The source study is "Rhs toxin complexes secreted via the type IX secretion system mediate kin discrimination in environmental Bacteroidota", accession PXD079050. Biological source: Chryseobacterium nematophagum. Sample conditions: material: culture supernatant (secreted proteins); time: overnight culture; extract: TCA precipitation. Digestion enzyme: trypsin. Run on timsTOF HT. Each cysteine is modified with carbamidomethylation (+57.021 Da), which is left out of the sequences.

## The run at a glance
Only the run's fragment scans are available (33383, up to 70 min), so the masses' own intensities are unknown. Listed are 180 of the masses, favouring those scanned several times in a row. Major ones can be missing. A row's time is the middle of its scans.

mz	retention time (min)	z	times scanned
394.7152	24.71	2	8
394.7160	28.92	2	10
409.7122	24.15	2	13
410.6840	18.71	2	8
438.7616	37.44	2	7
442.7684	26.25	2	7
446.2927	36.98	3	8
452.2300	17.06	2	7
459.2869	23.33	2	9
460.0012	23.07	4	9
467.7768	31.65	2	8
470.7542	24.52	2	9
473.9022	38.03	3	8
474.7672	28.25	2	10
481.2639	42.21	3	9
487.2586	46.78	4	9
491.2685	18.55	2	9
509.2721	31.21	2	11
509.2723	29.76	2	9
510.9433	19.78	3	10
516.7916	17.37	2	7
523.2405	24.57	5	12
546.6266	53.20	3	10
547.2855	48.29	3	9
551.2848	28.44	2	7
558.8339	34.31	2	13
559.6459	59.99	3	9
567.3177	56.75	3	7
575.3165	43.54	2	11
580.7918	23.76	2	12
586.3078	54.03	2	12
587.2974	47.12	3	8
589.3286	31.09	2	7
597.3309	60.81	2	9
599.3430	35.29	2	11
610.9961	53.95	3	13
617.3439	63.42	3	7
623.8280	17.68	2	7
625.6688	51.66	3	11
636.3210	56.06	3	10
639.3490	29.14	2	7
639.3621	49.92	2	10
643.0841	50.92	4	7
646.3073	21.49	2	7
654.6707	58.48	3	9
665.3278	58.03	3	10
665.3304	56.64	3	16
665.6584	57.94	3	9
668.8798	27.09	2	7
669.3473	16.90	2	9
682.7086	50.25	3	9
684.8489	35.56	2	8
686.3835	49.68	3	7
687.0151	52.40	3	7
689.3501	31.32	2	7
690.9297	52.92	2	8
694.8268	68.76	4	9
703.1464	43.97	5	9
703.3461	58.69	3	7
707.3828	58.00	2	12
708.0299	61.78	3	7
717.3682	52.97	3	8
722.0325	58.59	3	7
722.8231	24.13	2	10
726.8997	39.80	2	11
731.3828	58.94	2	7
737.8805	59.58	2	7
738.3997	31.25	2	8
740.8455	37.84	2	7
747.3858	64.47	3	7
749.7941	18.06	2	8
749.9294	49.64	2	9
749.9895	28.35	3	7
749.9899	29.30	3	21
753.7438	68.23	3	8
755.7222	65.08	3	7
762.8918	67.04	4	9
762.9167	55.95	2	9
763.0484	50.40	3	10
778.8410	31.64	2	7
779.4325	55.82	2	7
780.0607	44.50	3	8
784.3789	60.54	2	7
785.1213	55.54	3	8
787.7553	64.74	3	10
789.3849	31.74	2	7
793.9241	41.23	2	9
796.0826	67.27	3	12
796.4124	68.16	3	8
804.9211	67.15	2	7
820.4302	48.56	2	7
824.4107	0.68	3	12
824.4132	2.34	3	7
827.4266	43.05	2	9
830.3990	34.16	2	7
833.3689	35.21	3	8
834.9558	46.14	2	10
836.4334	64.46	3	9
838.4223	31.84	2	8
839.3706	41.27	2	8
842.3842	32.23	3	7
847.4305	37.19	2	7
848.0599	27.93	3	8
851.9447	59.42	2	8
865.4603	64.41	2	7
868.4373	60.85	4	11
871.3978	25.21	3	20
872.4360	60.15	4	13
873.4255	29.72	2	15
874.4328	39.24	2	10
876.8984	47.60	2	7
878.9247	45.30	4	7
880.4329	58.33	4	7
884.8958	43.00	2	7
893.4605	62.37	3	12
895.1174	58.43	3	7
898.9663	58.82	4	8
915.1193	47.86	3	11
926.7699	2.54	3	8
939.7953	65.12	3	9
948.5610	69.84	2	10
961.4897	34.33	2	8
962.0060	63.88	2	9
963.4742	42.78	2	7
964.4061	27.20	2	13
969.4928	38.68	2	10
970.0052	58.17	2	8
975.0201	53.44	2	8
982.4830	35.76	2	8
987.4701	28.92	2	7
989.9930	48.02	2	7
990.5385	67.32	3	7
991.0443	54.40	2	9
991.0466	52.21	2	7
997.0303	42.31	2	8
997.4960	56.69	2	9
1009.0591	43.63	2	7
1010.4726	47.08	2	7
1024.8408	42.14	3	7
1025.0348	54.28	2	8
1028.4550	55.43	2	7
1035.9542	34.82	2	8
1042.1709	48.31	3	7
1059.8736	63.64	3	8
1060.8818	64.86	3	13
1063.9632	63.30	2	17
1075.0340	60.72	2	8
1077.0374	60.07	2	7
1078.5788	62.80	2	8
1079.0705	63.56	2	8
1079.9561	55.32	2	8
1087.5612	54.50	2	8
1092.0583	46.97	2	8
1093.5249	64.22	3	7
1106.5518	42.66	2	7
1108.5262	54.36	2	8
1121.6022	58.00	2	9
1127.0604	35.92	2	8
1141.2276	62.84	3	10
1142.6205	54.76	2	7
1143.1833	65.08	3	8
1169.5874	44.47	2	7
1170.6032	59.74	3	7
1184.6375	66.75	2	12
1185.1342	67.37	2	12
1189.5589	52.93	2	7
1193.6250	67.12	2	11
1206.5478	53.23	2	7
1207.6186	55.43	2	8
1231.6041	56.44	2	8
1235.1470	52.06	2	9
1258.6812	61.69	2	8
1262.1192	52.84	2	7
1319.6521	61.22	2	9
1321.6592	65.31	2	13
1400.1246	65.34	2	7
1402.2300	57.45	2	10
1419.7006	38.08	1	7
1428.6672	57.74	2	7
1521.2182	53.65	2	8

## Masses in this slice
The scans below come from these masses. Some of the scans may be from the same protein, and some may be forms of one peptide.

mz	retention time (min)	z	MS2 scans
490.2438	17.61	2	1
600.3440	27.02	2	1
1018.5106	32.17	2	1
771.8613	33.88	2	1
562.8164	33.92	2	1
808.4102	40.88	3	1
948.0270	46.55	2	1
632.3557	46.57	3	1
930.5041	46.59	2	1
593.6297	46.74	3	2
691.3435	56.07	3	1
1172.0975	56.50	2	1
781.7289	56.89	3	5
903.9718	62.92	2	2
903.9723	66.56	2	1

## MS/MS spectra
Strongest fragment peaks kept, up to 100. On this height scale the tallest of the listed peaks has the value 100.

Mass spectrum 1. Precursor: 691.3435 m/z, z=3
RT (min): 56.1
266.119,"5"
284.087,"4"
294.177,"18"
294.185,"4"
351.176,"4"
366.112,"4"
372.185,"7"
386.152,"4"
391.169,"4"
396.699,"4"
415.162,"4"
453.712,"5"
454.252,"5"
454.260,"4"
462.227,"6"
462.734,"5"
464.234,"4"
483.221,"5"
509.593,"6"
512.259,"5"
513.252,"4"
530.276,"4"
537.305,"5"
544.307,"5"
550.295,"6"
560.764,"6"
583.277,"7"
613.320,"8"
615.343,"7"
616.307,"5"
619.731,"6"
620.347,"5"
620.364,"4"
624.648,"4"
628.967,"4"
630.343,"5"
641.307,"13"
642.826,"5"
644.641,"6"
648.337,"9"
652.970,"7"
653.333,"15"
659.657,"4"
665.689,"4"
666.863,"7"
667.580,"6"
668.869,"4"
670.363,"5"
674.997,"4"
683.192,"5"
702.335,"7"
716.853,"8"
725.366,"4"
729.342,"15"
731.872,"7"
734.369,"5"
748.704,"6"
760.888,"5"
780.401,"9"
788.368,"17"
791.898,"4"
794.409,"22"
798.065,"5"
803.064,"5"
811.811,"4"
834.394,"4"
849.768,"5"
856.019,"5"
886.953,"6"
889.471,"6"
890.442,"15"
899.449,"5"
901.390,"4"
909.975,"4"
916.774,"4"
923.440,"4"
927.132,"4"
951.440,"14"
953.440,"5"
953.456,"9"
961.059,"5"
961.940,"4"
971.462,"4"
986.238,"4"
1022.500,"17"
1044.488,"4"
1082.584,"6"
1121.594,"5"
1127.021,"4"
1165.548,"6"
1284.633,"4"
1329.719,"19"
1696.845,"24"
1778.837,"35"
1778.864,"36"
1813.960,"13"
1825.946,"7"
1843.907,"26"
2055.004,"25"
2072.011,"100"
Peptide candidates:
1. DLFHQFYVDLEQKDFK [high]
Protein: Acyl-CoA thioesterase (D1632_00605, A0A3M7LCL8)
Annotation: prec+ = 2072.011, b14+ = 1778.837, y14+ = 1843.907, y13+ = 1696.845, y6+ = 794.409, b6+ = 788.368, y8+ = 1022.500, b7+ = 951.440, b5+ = 641.307, y5-NH3+ = 648.337, y12++ = 780.401, b9++ = 583.277, b9+ = 1165.548, y7-H2O+ = 889.471, y10++ = 642.826, y4+ = 537.305, y7++ = 454.252, y9+ = 1121.594, a7+ = 923.440, y10+ = 1284.633, b4+ = 513.252, y2+ = 294.185

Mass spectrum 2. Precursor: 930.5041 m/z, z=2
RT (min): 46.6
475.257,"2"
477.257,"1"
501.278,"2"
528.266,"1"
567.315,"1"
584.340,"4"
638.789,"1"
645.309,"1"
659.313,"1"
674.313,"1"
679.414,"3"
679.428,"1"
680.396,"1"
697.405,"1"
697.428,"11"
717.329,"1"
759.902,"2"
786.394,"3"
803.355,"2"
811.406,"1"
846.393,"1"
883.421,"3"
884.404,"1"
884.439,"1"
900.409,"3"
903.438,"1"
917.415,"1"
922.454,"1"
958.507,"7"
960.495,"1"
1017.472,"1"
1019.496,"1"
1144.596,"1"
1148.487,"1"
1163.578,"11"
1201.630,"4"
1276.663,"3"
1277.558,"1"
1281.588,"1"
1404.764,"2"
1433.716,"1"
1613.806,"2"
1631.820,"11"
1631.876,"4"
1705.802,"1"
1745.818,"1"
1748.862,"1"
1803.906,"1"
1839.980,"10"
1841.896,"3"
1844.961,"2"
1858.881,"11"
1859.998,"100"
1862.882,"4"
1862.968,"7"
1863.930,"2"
Peptide candidates:
1. EVLNKLPMEFAIEAQK [fairly high]
Protein: Fe-S cluster assembly protein SufB (sufB, A0A3M7LDS8)
Annotation: prec+ = 1859.998, y10+ = 1163.578, b6+ = 697.428, b10+ = 1201.630, b5+ = 584.340, y14+ = 1631.876, b6-H2O+ = 679.414, y11+ = 1276.663, y13++ = 759.902, y4+ = 475.257, y12+ = 1404.764, b6-NH3+ = 680.396, b5-NH3+ = 567.315

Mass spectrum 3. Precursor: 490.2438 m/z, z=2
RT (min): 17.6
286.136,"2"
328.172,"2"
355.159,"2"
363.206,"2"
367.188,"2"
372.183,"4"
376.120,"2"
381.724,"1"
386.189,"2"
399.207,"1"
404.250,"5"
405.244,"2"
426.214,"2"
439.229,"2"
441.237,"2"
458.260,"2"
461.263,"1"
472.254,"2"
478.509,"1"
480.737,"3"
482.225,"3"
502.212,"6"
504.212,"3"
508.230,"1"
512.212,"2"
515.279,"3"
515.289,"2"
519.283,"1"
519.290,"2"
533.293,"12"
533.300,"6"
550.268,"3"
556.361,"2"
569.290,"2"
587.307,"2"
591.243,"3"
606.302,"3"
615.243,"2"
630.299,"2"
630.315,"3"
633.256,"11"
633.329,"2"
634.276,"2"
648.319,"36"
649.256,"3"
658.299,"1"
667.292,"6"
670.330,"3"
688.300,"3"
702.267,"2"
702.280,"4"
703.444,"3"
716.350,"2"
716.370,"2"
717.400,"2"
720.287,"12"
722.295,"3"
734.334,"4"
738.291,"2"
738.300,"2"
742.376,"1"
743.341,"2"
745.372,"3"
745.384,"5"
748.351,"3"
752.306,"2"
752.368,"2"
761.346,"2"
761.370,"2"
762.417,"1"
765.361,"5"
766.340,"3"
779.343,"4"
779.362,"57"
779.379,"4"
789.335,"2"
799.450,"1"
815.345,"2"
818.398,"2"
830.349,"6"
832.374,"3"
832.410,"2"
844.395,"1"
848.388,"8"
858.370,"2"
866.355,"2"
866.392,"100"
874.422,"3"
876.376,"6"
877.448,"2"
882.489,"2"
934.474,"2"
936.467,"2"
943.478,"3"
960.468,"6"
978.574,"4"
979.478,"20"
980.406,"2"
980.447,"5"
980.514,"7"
Peptide candidates:
1. LSMDEKEK [high]
Protein: Uncharacterized protein (D1632_15545, A0A3M7L892)
Annotation: y7+ = 866.392, y6+ = 779.362, y5+ = 648.319, prec+ = 979.478, y4+ = 533.293, y7-H2O+ = 848.388, internal DEKE = 502.212, y3+ = 404.250, y5-H2O+ = 630.315, y4-H2O+ = 515.279, internal MDEK = 504.212, y6-H2O+ = 761.346, internal MDE = 376.120

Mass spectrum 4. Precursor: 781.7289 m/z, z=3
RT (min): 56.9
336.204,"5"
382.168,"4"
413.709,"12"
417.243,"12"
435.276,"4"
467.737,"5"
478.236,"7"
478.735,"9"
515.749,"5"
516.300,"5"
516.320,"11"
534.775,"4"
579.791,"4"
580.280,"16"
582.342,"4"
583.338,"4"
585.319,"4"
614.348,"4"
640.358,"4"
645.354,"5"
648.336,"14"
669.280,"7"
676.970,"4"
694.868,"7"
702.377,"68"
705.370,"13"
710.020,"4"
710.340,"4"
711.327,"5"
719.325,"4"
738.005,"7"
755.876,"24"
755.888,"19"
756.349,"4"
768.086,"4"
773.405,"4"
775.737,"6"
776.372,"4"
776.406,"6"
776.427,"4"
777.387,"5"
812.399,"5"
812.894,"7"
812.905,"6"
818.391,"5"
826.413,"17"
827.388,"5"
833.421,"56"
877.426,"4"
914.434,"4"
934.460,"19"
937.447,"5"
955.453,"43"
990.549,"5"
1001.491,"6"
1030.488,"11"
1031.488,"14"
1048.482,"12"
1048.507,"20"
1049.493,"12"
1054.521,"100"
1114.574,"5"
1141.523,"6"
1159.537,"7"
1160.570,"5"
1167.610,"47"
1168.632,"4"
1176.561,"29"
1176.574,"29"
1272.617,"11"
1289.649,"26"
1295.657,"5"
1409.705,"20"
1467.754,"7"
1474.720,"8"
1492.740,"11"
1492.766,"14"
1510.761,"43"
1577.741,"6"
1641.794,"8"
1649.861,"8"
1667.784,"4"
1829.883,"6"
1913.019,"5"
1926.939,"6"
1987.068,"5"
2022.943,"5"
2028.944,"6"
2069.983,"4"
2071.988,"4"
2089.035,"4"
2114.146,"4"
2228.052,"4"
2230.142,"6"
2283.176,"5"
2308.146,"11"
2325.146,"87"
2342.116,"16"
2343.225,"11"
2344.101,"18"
Peptide candidates:
1. VHVVFDEEVLQNTMGEVLER [high]
Protein: 2,3-bisphosphoglycerate-independent phosphoglycerate mutase (gpmI, A0A3M7LCH8)
Annotation: b9+ = 1054.521, y6+ = 702.377, y7+ = 833.421, b10+ = 1167.610, b8+ = 955.453, b13+ = 1510.761, y10+ = 1176.574, y11+ = 1289.649, b13++ = 755.876, y9+ = 1048.507, b12+ = 1409.705, y8+ = 934.460, b7+ = 826.413, y10-NH3++ = 580.280, y9-NH3+ = 1031.488, b11++ = 648.336, b12++ = 705.370, b7++ = 413.709, y3+ = 417.243, y11-NH3+ = 1272.617, y9-H2O+ = 1030.488, b13-H2O+ = 1492.740, y4+ = 516.320, b14+ = 1641.794, y12++ = 694.868, b8++ = 478.236, y10-NH3+ = 1159.537, b14-NH3++ = 812.894, b17+ = 1926.939, b14-H2O++ 13C = 812.905, prec-H2O+++ = 775.737, b11+ = 1295.657, b8-H2O+ = 937.447, y9-H2O++ = 515.749, b14-H2O++ = 812.399, b3+ = 336.204, y8++ = 467.737, y5+ = 645.354, b4+ = 435.276, y18-H2O+ = 2089.035, b5+ = 582.342, b16++ = 914.434, y10-H2O++ = 579.791

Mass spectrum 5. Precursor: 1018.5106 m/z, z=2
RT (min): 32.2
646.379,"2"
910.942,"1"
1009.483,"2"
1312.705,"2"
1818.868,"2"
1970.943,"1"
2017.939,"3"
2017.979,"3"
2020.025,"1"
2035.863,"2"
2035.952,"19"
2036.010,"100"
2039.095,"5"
Peptide candidates:
1. VNQTFSHFGKEDSIDLAK [low]
Protein: Aminodeoxychorismate lyase (D1631_03875, A0A3M7TC48), if the peptide is right
Annotation: prec+ = 2036.010, b16+ = 1818.868, y6+ = 646.379, prec-H2O++ = 1009.483

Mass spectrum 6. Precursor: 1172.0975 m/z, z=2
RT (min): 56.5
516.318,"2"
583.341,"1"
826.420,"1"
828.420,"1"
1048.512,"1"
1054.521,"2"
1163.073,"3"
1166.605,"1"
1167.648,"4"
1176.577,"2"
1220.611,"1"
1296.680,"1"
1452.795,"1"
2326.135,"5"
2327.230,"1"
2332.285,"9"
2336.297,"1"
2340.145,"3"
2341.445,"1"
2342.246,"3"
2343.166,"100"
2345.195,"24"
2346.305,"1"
Same neutral mass as scan 4, in a different charge state and at about the same time. Recurring here: scan 4's b7+, b9+, y4+, y9+ and y10+.
Peptide candidates:
1. VHVVFDEEVLQNTMGEVLER [fairly high]
Protein: 2,3-bisphosphoglycerate-independent phosphoglycerate mutase (gpmI, A0A3M7LCH8)
Annotation: prec-H2O++ = 1163.073, b9+ = 1054.521, y10+ = 1176.577, y4+ = 516.318, y9+ = 1048.512, b7+ = 826.420

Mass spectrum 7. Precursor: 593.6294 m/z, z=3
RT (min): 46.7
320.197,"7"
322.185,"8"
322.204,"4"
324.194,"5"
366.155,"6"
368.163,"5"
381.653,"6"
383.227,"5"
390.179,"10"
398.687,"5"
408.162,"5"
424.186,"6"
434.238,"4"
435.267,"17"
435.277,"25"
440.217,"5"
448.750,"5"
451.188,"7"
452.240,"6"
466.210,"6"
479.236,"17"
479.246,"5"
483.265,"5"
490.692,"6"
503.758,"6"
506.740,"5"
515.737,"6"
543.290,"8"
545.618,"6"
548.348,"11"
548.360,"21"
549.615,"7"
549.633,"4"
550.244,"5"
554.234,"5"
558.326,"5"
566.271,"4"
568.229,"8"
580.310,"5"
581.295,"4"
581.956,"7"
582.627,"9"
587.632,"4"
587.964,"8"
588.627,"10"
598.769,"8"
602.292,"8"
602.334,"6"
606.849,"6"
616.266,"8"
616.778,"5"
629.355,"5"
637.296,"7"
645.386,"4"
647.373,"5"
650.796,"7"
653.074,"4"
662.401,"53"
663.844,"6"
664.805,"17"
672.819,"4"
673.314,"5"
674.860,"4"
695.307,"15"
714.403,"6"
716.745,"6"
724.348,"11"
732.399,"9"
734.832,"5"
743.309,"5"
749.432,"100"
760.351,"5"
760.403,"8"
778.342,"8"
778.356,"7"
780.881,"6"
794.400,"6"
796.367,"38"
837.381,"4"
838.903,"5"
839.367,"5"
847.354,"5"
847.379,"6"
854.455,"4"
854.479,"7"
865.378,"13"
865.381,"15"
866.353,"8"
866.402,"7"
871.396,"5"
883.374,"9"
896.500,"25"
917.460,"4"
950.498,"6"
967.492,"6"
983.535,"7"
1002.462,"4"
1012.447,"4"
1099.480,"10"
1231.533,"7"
Peptide candidates:
1. NNHITDTSFSNLLFR [high]
Protein: Aminodeoxychorismate lyase (D1631_03875, A0A3M7TC48)
Annotation: y6+ = 749.432, y5+ = 662.401, b7+ = 796.367, y7+ = 896.500, y4+ = 548.360, b4+ = 479.236, y3+ = 435.267, b8-H2O+ = 865.381, b6+ = 695.307, b10-H2O+ = 1099.480, y6-NH3+ = 732.399, b8+ = 883.374, b7-H2O+ = 778.342, b11++ = 616.266, prec-NH3+++ = 587.964, y2+ = 322.185, b8-NH3+ = 866.353, y8+ = 983.535, b11+ = 1231.533, b3+ = 366.155, b9++ = 515.737, y8-H2O++ = 483.265, b7++ = 398.687, b10-H2O++ = 550.244, y7++ = 448.750, b12++ = 672.819, prec-H2O+++ = 587.632, b9-H2O+ = 1012.447

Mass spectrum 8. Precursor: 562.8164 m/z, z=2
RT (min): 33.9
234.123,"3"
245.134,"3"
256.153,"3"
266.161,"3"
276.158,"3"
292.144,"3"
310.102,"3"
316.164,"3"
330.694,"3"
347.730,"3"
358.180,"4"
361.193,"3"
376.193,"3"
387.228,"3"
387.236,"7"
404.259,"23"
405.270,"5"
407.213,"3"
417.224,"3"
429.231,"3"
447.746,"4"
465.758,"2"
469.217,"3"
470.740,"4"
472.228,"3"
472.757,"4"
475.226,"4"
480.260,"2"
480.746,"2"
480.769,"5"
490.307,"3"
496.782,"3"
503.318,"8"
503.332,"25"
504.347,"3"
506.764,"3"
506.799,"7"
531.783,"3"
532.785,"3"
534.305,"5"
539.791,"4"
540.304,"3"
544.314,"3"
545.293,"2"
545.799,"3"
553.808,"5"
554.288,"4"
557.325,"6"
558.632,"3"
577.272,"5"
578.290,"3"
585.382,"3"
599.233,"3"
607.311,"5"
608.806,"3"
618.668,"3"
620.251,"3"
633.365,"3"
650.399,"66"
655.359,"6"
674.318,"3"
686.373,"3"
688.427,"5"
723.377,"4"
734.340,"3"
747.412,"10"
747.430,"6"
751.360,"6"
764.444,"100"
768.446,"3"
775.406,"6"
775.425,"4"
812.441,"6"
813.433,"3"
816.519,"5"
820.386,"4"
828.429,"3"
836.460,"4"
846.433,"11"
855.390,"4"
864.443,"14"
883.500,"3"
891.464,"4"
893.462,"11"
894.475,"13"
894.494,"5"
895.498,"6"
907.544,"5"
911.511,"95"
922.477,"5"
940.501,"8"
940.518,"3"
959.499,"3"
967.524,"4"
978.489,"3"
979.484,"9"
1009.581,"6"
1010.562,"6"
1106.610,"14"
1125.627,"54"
Peptide candidates:
1. GGVFNFVTKR [high]
Protein: Fe-S cluster assembly protein SufB (sufB, A0A3M7LDS8)
Annotation: y6+ = 764.444, y7+ = 911.511, y5+ = 650.399, y4+ = 503.332, y3+ = 404.259, y7-NH3+ = 894.475, y6-NH3+ = 747.412, y3-NH3+ = 387.236, y8+ = 1010.562, y9++ = 534.305, prec-H2O++ = 553.808, y7-NH3++ = 447.746, b5+ = 475.226, y5-NH3+ = 633.365, b4+ = 361.193, y8-H2O++ = 496.782

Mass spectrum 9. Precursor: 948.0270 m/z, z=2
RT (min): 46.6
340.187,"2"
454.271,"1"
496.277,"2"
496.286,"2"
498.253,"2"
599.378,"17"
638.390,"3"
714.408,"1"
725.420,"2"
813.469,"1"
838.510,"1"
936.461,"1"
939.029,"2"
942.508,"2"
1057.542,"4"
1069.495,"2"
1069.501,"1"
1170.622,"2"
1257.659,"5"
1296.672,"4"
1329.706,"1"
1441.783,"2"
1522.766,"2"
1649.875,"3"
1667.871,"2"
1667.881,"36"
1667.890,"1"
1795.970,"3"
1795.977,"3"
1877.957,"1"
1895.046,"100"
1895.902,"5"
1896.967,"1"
Peptide candidates:
1. VKPELASLDEVDPELLK [high]
Protein: Fe-S cluster assembly protein SufB (sufB, A0A3M7LDS8)
Annotation: prec+ = 1895.046, y5+ = 599.378, y11+ = 1257.659, b12+ = 1296.672, y9+ = 1057.542, b6+ = 638.390, y16+ = 1795.970, y15-H2O+ = 1649.875, prec-H2O++ = 939.029, y10+ = 1170.622, internal PEL = 340.187, y15+ = 1667.871, y13+ = 1441.783, b14+ = 1522.766, b7+ = 725.420, y8+ = 942.508, b8+ = 838.510, y6+ = 714.408, y7+ = 813.469, b4+ = 454.271

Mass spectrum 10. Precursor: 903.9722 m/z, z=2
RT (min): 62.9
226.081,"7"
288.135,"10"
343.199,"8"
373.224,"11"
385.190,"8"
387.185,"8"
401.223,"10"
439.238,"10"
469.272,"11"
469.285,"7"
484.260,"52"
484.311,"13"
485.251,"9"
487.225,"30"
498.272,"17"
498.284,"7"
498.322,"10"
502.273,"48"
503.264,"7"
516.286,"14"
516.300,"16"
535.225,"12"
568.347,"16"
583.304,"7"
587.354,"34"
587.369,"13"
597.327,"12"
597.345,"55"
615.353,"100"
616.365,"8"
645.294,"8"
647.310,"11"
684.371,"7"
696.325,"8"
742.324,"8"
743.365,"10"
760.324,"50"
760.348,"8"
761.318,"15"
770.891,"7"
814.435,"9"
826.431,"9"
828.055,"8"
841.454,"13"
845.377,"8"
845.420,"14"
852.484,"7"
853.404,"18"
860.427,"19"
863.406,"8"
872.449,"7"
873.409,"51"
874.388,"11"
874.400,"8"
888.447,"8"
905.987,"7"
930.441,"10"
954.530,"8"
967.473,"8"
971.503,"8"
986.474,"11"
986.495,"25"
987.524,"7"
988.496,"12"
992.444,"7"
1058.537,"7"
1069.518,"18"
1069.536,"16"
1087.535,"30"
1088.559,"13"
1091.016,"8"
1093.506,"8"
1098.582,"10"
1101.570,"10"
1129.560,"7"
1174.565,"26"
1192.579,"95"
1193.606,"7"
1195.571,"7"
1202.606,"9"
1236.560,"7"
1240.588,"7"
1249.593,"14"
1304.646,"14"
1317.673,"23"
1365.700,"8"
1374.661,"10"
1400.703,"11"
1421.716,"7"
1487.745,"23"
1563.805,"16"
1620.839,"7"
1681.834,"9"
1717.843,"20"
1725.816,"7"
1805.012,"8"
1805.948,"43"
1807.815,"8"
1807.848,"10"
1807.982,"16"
Peptide candidates:
1. VMGITIPEIM(ox)TGDILTS [high]
Protein: 2,3-bisphosphoglycerate-independent phosphoglycerate mutase (gpmI, A0A3M7LCH8)
Annotation: b6+ = 615.353, y11+ = 1192.579, b6-H2O+ = 597.345, b5-H2O+ = 484.260, b5+ = 502.273, internal PEIM(ox) = 487.225, y11-H2O+ = 1174.565, b14+ = 1487.745, y8+ = 853.404, b8+ = 841.454, a4+ = 373.224, b10+ = 1101.570, b13+ = 1374.661, b4+ = 401.223, b3+ = 288.135, b11+ = 1202.606, internal PEIM(ox)TG = 645.294, internal TGDI = 387.185, b9+ = 954.530

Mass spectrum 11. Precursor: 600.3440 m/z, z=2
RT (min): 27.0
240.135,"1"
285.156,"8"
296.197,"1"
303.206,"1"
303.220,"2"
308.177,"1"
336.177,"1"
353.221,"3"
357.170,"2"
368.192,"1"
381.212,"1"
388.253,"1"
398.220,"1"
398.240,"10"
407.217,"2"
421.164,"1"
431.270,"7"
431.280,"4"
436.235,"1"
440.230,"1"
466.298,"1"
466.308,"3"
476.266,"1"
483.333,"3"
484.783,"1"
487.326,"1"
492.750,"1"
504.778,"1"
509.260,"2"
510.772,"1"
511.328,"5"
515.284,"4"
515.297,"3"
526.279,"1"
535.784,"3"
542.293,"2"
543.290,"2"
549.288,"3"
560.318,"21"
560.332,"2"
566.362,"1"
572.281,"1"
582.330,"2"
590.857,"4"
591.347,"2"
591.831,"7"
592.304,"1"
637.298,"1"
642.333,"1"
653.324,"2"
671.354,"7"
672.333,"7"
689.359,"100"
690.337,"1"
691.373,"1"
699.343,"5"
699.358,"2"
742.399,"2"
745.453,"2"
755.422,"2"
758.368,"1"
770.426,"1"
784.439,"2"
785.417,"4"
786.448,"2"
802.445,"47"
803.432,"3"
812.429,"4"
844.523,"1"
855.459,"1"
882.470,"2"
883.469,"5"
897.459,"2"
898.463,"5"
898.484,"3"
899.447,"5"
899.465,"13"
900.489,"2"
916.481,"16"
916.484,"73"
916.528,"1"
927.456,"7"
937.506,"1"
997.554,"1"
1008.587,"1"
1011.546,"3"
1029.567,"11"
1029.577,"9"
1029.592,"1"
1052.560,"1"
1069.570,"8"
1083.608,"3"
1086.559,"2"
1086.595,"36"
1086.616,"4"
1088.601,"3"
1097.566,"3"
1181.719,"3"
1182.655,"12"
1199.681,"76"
Peptide candidates:
1. LGINIEEQKR [high]
Protein: Fe-S cluster assembly protein SufB (sufB, A0A3M7LDS8)
Annotation: y5+ = 689.359, prec+ = 1199.681, y7+ = 916.484, y6+ = 802.445, y9+ = 1086.595, y4+ = 560.318, y7-NH3+ = 899.465, y8+ = 1029.567, b4+ = 398.240, y9-NH3+ = 1069.570, internal GIN = 285.156, y5-H2O+ = 671.354, y5-NH3+ = 672.333, prec-NH3++ = 591.831, y3+ = 431.270, b5+ = 511.328, y6-NH3+ = 785.417, y8++ = 515.284, a5+ = 483.333, y8-H2O+ = 1011.546, y7-H2O+ = 898.484, b8+ = 897.459, y4-NH3+ = 543.290, prec-H2O++ = 591.347, y6-H2O+ = 784.439, y2+ = 303.220, b9-NH3++ = 504.778, y5-H2O++ = 336.177, b4-NH3+ = 381.212

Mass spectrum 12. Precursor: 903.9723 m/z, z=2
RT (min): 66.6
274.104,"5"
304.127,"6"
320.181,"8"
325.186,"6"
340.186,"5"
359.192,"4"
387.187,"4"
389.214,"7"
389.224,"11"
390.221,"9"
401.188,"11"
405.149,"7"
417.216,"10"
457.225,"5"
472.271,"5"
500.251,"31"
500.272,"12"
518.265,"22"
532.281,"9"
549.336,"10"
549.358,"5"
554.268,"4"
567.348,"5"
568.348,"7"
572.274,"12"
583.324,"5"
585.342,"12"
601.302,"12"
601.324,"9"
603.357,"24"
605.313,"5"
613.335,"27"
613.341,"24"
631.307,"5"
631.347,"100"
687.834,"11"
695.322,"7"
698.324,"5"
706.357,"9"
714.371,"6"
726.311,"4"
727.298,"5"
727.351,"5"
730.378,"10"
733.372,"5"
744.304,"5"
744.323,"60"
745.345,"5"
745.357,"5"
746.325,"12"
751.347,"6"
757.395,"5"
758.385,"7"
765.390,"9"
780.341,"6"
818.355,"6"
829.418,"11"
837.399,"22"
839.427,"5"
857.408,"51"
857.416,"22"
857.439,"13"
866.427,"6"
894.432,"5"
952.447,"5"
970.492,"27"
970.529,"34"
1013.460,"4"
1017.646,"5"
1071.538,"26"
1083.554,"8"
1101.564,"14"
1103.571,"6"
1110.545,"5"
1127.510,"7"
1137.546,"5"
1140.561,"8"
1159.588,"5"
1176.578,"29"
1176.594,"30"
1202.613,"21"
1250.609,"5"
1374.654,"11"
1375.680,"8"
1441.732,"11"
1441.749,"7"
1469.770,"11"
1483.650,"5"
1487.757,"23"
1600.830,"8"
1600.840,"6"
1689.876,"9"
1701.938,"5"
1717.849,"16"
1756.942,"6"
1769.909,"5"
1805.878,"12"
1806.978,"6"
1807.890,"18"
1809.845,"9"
The same precursor as scan 10, but 4 min later. A modification may sit on another residue here, which would move the fragments between the two sites. Recurring here: that scan's b10+, b11+, b13+ and b14+.
Peptide candidates:
1. VM(ox)GITIPEIMTGDILTS [high]
Protein: 2,3-bisphosphoglycerate-independent phosphoglycerate mutase (gpmI, A0A3M7LCH8)
Annotation: b6+ = 631.347, b9+ = 970.529, b5-H2O+ = 500.251, y11+ = 1176.578, b6-H2O+ = 613.335, b14+ = 1487.757, y8+ = 837.399, b5+ = 518.265, b11+ = 1202.613, b10+ = 1101.564, b8+ = 857.439, internal PEIMT = 572.274, b13+ = 1374.654, b4+ = 417.216, y7+ = 706.357, y3+ = 320.181, b10-H2O+ = 1083.554, b15+ = 1600.830, b8-H2O+ = 839.427, internal TGD = 274.104, internal IPE = 340.186, b6-CH4SO+ = 567.348, y6+ = 605.313, internal TGDI = 387.187

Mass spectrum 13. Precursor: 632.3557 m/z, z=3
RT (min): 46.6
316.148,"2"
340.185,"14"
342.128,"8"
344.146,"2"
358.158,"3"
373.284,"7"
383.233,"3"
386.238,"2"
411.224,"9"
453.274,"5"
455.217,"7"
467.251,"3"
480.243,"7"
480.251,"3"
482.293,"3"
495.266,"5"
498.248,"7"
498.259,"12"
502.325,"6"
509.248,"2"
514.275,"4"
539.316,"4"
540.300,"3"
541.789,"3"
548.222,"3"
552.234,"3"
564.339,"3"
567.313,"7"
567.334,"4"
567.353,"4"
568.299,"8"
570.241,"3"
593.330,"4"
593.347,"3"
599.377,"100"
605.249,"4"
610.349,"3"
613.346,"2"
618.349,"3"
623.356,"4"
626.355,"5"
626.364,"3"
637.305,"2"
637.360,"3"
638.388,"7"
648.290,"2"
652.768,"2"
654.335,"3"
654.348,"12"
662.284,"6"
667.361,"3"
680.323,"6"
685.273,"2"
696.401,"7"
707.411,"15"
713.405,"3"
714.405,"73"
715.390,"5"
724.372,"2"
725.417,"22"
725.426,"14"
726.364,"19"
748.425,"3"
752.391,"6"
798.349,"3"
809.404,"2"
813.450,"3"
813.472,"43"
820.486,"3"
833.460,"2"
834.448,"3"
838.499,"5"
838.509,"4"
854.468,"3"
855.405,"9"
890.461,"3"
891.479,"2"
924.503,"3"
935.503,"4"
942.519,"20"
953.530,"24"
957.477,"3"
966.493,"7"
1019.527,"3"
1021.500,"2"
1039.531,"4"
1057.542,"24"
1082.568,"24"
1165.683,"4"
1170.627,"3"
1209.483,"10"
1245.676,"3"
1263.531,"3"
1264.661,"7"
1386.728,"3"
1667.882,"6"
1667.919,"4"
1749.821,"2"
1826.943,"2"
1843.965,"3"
Same neutral mass as scan 9, in a different charge state and at about the same time. The peaks in common include scan 9's b8+, y5+, y6+, y7+, y8+, y9+, y10+ and y15+.
Peptide candidates:
1. VKPELASLDEVDPELLK [high]
Protein: Fe-S cluster assembly protein SufB (sufB, A0A3M7LDS8)
Annotation: y5+ = 599.377, y6+ = 714.405, y7+ = 813.472, b9+ = 953.530, y9+ = 1057.542, b10+ = 1082.568, b7+ = 725.417, y8+ = 942.519, b7-H2O+ = 707.411, internal PEL = 340.185, internal PELAS = 498.259, internal PELA = 411.224, internal DPE = 342.128, y6-H2O+ = 696.401, y3+ = 373.284, internal DPEL = 455.217, b6+ = 638.388, y15+ = 1667.882, y4+ = 502.325, internal PELL = 453.274, prec-H2O+++ = 626.355, b8+ = 838.499, b5+ = 567.353, b9-H2O+ = 935.503, y9-H2O+ = 1039.531, y10+ = 1170.627, y8-H2O+ = 924.503, internal LDE = 358.158, y15++ = 834.448, b10++ = 541.789, b8-H2O+ = 820.486, internal SLD = 316.148, internal DEV = 344.146

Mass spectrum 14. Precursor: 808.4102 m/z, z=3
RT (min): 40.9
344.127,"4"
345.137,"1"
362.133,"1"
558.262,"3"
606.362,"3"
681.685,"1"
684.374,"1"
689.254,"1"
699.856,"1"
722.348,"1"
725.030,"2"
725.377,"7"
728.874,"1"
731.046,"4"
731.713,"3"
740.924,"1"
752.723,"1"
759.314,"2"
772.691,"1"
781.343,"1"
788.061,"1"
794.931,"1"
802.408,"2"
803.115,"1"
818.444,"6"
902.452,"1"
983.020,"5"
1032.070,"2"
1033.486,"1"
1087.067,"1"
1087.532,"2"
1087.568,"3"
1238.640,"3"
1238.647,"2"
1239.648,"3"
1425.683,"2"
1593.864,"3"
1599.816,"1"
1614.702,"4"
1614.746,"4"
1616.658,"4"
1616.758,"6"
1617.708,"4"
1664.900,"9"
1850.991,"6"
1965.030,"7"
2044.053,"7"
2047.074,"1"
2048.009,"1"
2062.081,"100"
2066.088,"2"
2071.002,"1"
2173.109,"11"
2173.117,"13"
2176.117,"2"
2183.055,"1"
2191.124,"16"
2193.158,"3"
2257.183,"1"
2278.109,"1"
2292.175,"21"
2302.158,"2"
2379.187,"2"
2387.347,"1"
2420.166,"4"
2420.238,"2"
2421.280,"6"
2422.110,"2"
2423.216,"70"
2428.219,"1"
Peptide candidates:
1. MTEPNWANIKYEKPDFQAIK [high]
Protein: Fe-S cluster assembly protein SufB (sufB, A0A3M7LDS8)
Annotation: y17+ = 2062.081, prec+ = 2423.216, y19+ = 2292.175, y18+ = 2191.124, y18-H2O+ = 2173.109, y14+ = 1664.900, y17-H2O+ = 2044.053, y16+ = 1965.030, y7+ = 818.444, y15+ = 1850.991, y16++ = 983.020, b3-H2O+ = 344.127, y18+++ = 731.046, y18-H2O++ 13C = 1087.568, y10+ 13C = 1239.648, y5+ = 606.362, y13+ = 1593.864, y10+ = 1238.640, b6+ = 759.314, prec-H2O+++ = 802.408, y18-H2O++ = 1087.067

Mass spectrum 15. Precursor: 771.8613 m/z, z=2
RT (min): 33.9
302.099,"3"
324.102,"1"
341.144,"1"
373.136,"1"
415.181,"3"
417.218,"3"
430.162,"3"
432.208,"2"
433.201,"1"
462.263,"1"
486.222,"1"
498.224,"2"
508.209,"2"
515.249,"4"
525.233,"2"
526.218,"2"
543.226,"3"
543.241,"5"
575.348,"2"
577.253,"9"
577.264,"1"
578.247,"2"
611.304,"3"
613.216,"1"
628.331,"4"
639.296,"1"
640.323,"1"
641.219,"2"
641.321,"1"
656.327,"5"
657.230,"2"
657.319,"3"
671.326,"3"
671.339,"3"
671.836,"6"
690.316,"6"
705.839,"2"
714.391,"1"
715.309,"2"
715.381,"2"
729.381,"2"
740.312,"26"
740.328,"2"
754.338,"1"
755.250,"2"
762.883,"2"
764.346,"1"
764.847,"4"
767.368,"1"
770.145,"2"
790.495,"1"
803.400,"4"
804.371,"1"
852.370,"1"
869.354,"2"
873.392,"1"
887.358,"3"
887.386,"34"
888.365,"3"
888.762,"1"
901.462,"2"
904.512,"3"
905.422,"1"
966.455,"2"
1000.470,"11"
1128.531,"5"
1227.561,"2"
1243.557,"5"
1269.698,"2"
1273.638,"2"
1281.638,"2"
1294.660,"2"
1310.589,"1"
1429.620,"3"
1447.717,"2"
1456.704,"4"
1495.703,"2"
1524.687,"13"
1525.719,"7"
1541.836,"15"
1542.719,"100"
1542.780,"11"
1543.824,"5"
Peptide candidates:
1. IGEDQIFYCNQR [high]
Protein: Fe-S cluster assembly protein SufB (sufB, A0A3M7LDS8)
Annotation: y6+ = 887.386, y5+ = 740.312, y7+ = 1000.470, y4+ = 577.253, b5+ = 543.241, y9+ = 1243.557, y8+ = 1128.531, b6+ = 656.327, a6+ = 628.331, a5+ = 515.249, b7+ = 803.400, b4+ = 415.181, y11+ = 1429.620, internal GED = 302.099, y3+ = 417.218, b5-H2O+ = 525.233, b5-NH3+ = 526.218, y11++ = 715.309, b8+ = 966.455, b6-NH3+ = 639.296, internal EDQ = 373.136, internal EDQI = 486.222

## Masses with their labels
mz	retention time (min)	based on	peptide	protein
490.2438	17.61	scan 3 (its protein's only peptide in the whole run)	LSMDEKEK	Uncharacterized protein (A0A3M7L892) (rests on one peptide)
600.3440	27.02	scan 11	LGINIEEQKR	sufB
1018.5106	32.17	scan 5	VNQTFSHFGKEDSIDLAK (uncertain)	Aminodeoxychorismate lyase (A0A3M7TC48), if the peptide is right
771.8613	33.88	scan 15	IGEDQIFYCNQR	sufB
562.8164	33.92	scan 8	GGVFNFVTKR	sufB
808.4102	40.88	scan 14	MTEPNWANIKYEKPDFQAIK	sufB
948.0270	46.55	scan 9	VKPELASLDEVDPELLK	sufB
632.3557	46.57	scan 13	VKPELASLDEVDPELLK	sufB
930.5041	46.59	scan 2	EVLNKLPMEFAIEAQK	sufB
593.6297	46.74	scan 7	NNHITDTSFSNLLFR	Aminodeoxychorismate lyase (A0A3M7TC48)
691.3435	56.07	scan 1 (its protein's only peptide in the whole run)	DLFHQFYVDLEQKDFK	Acyl-CoA thioesterase (A0A3M7LCL8) (rests on one peptide)
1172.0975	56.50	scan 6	VHVVFDEEVLQNTMGEVLER	gpmI
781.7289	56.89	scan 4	VHVVFDEEVLQNTMGEVLER	gpmI
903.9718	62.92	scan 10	VMGITIPEIM(ox)TGDILTS	gpmI
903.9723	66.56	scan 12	VM(ox)GITIPEIMTGDILTS	gpmI

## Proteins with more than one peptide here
- Scans 2, 8, 9, 11, 13, 14 and 15: 6 peptides of Fe-S cluster assembly protein SufB (sufB, A0A3M7LDS8). These scans cover residues 67-86, 93-109, 114-123, 283-292, 427-438 and 456-471 of its 482 residues.
- Scans 4, 6, 10 and 12: 2 peptides of 2,3-bisphosphoglycerate-independent phosphoglycerate mutase (gpmI, A0A3M7LCH8). These scans cover residues 305-324 and 497-513 of its 513 residues.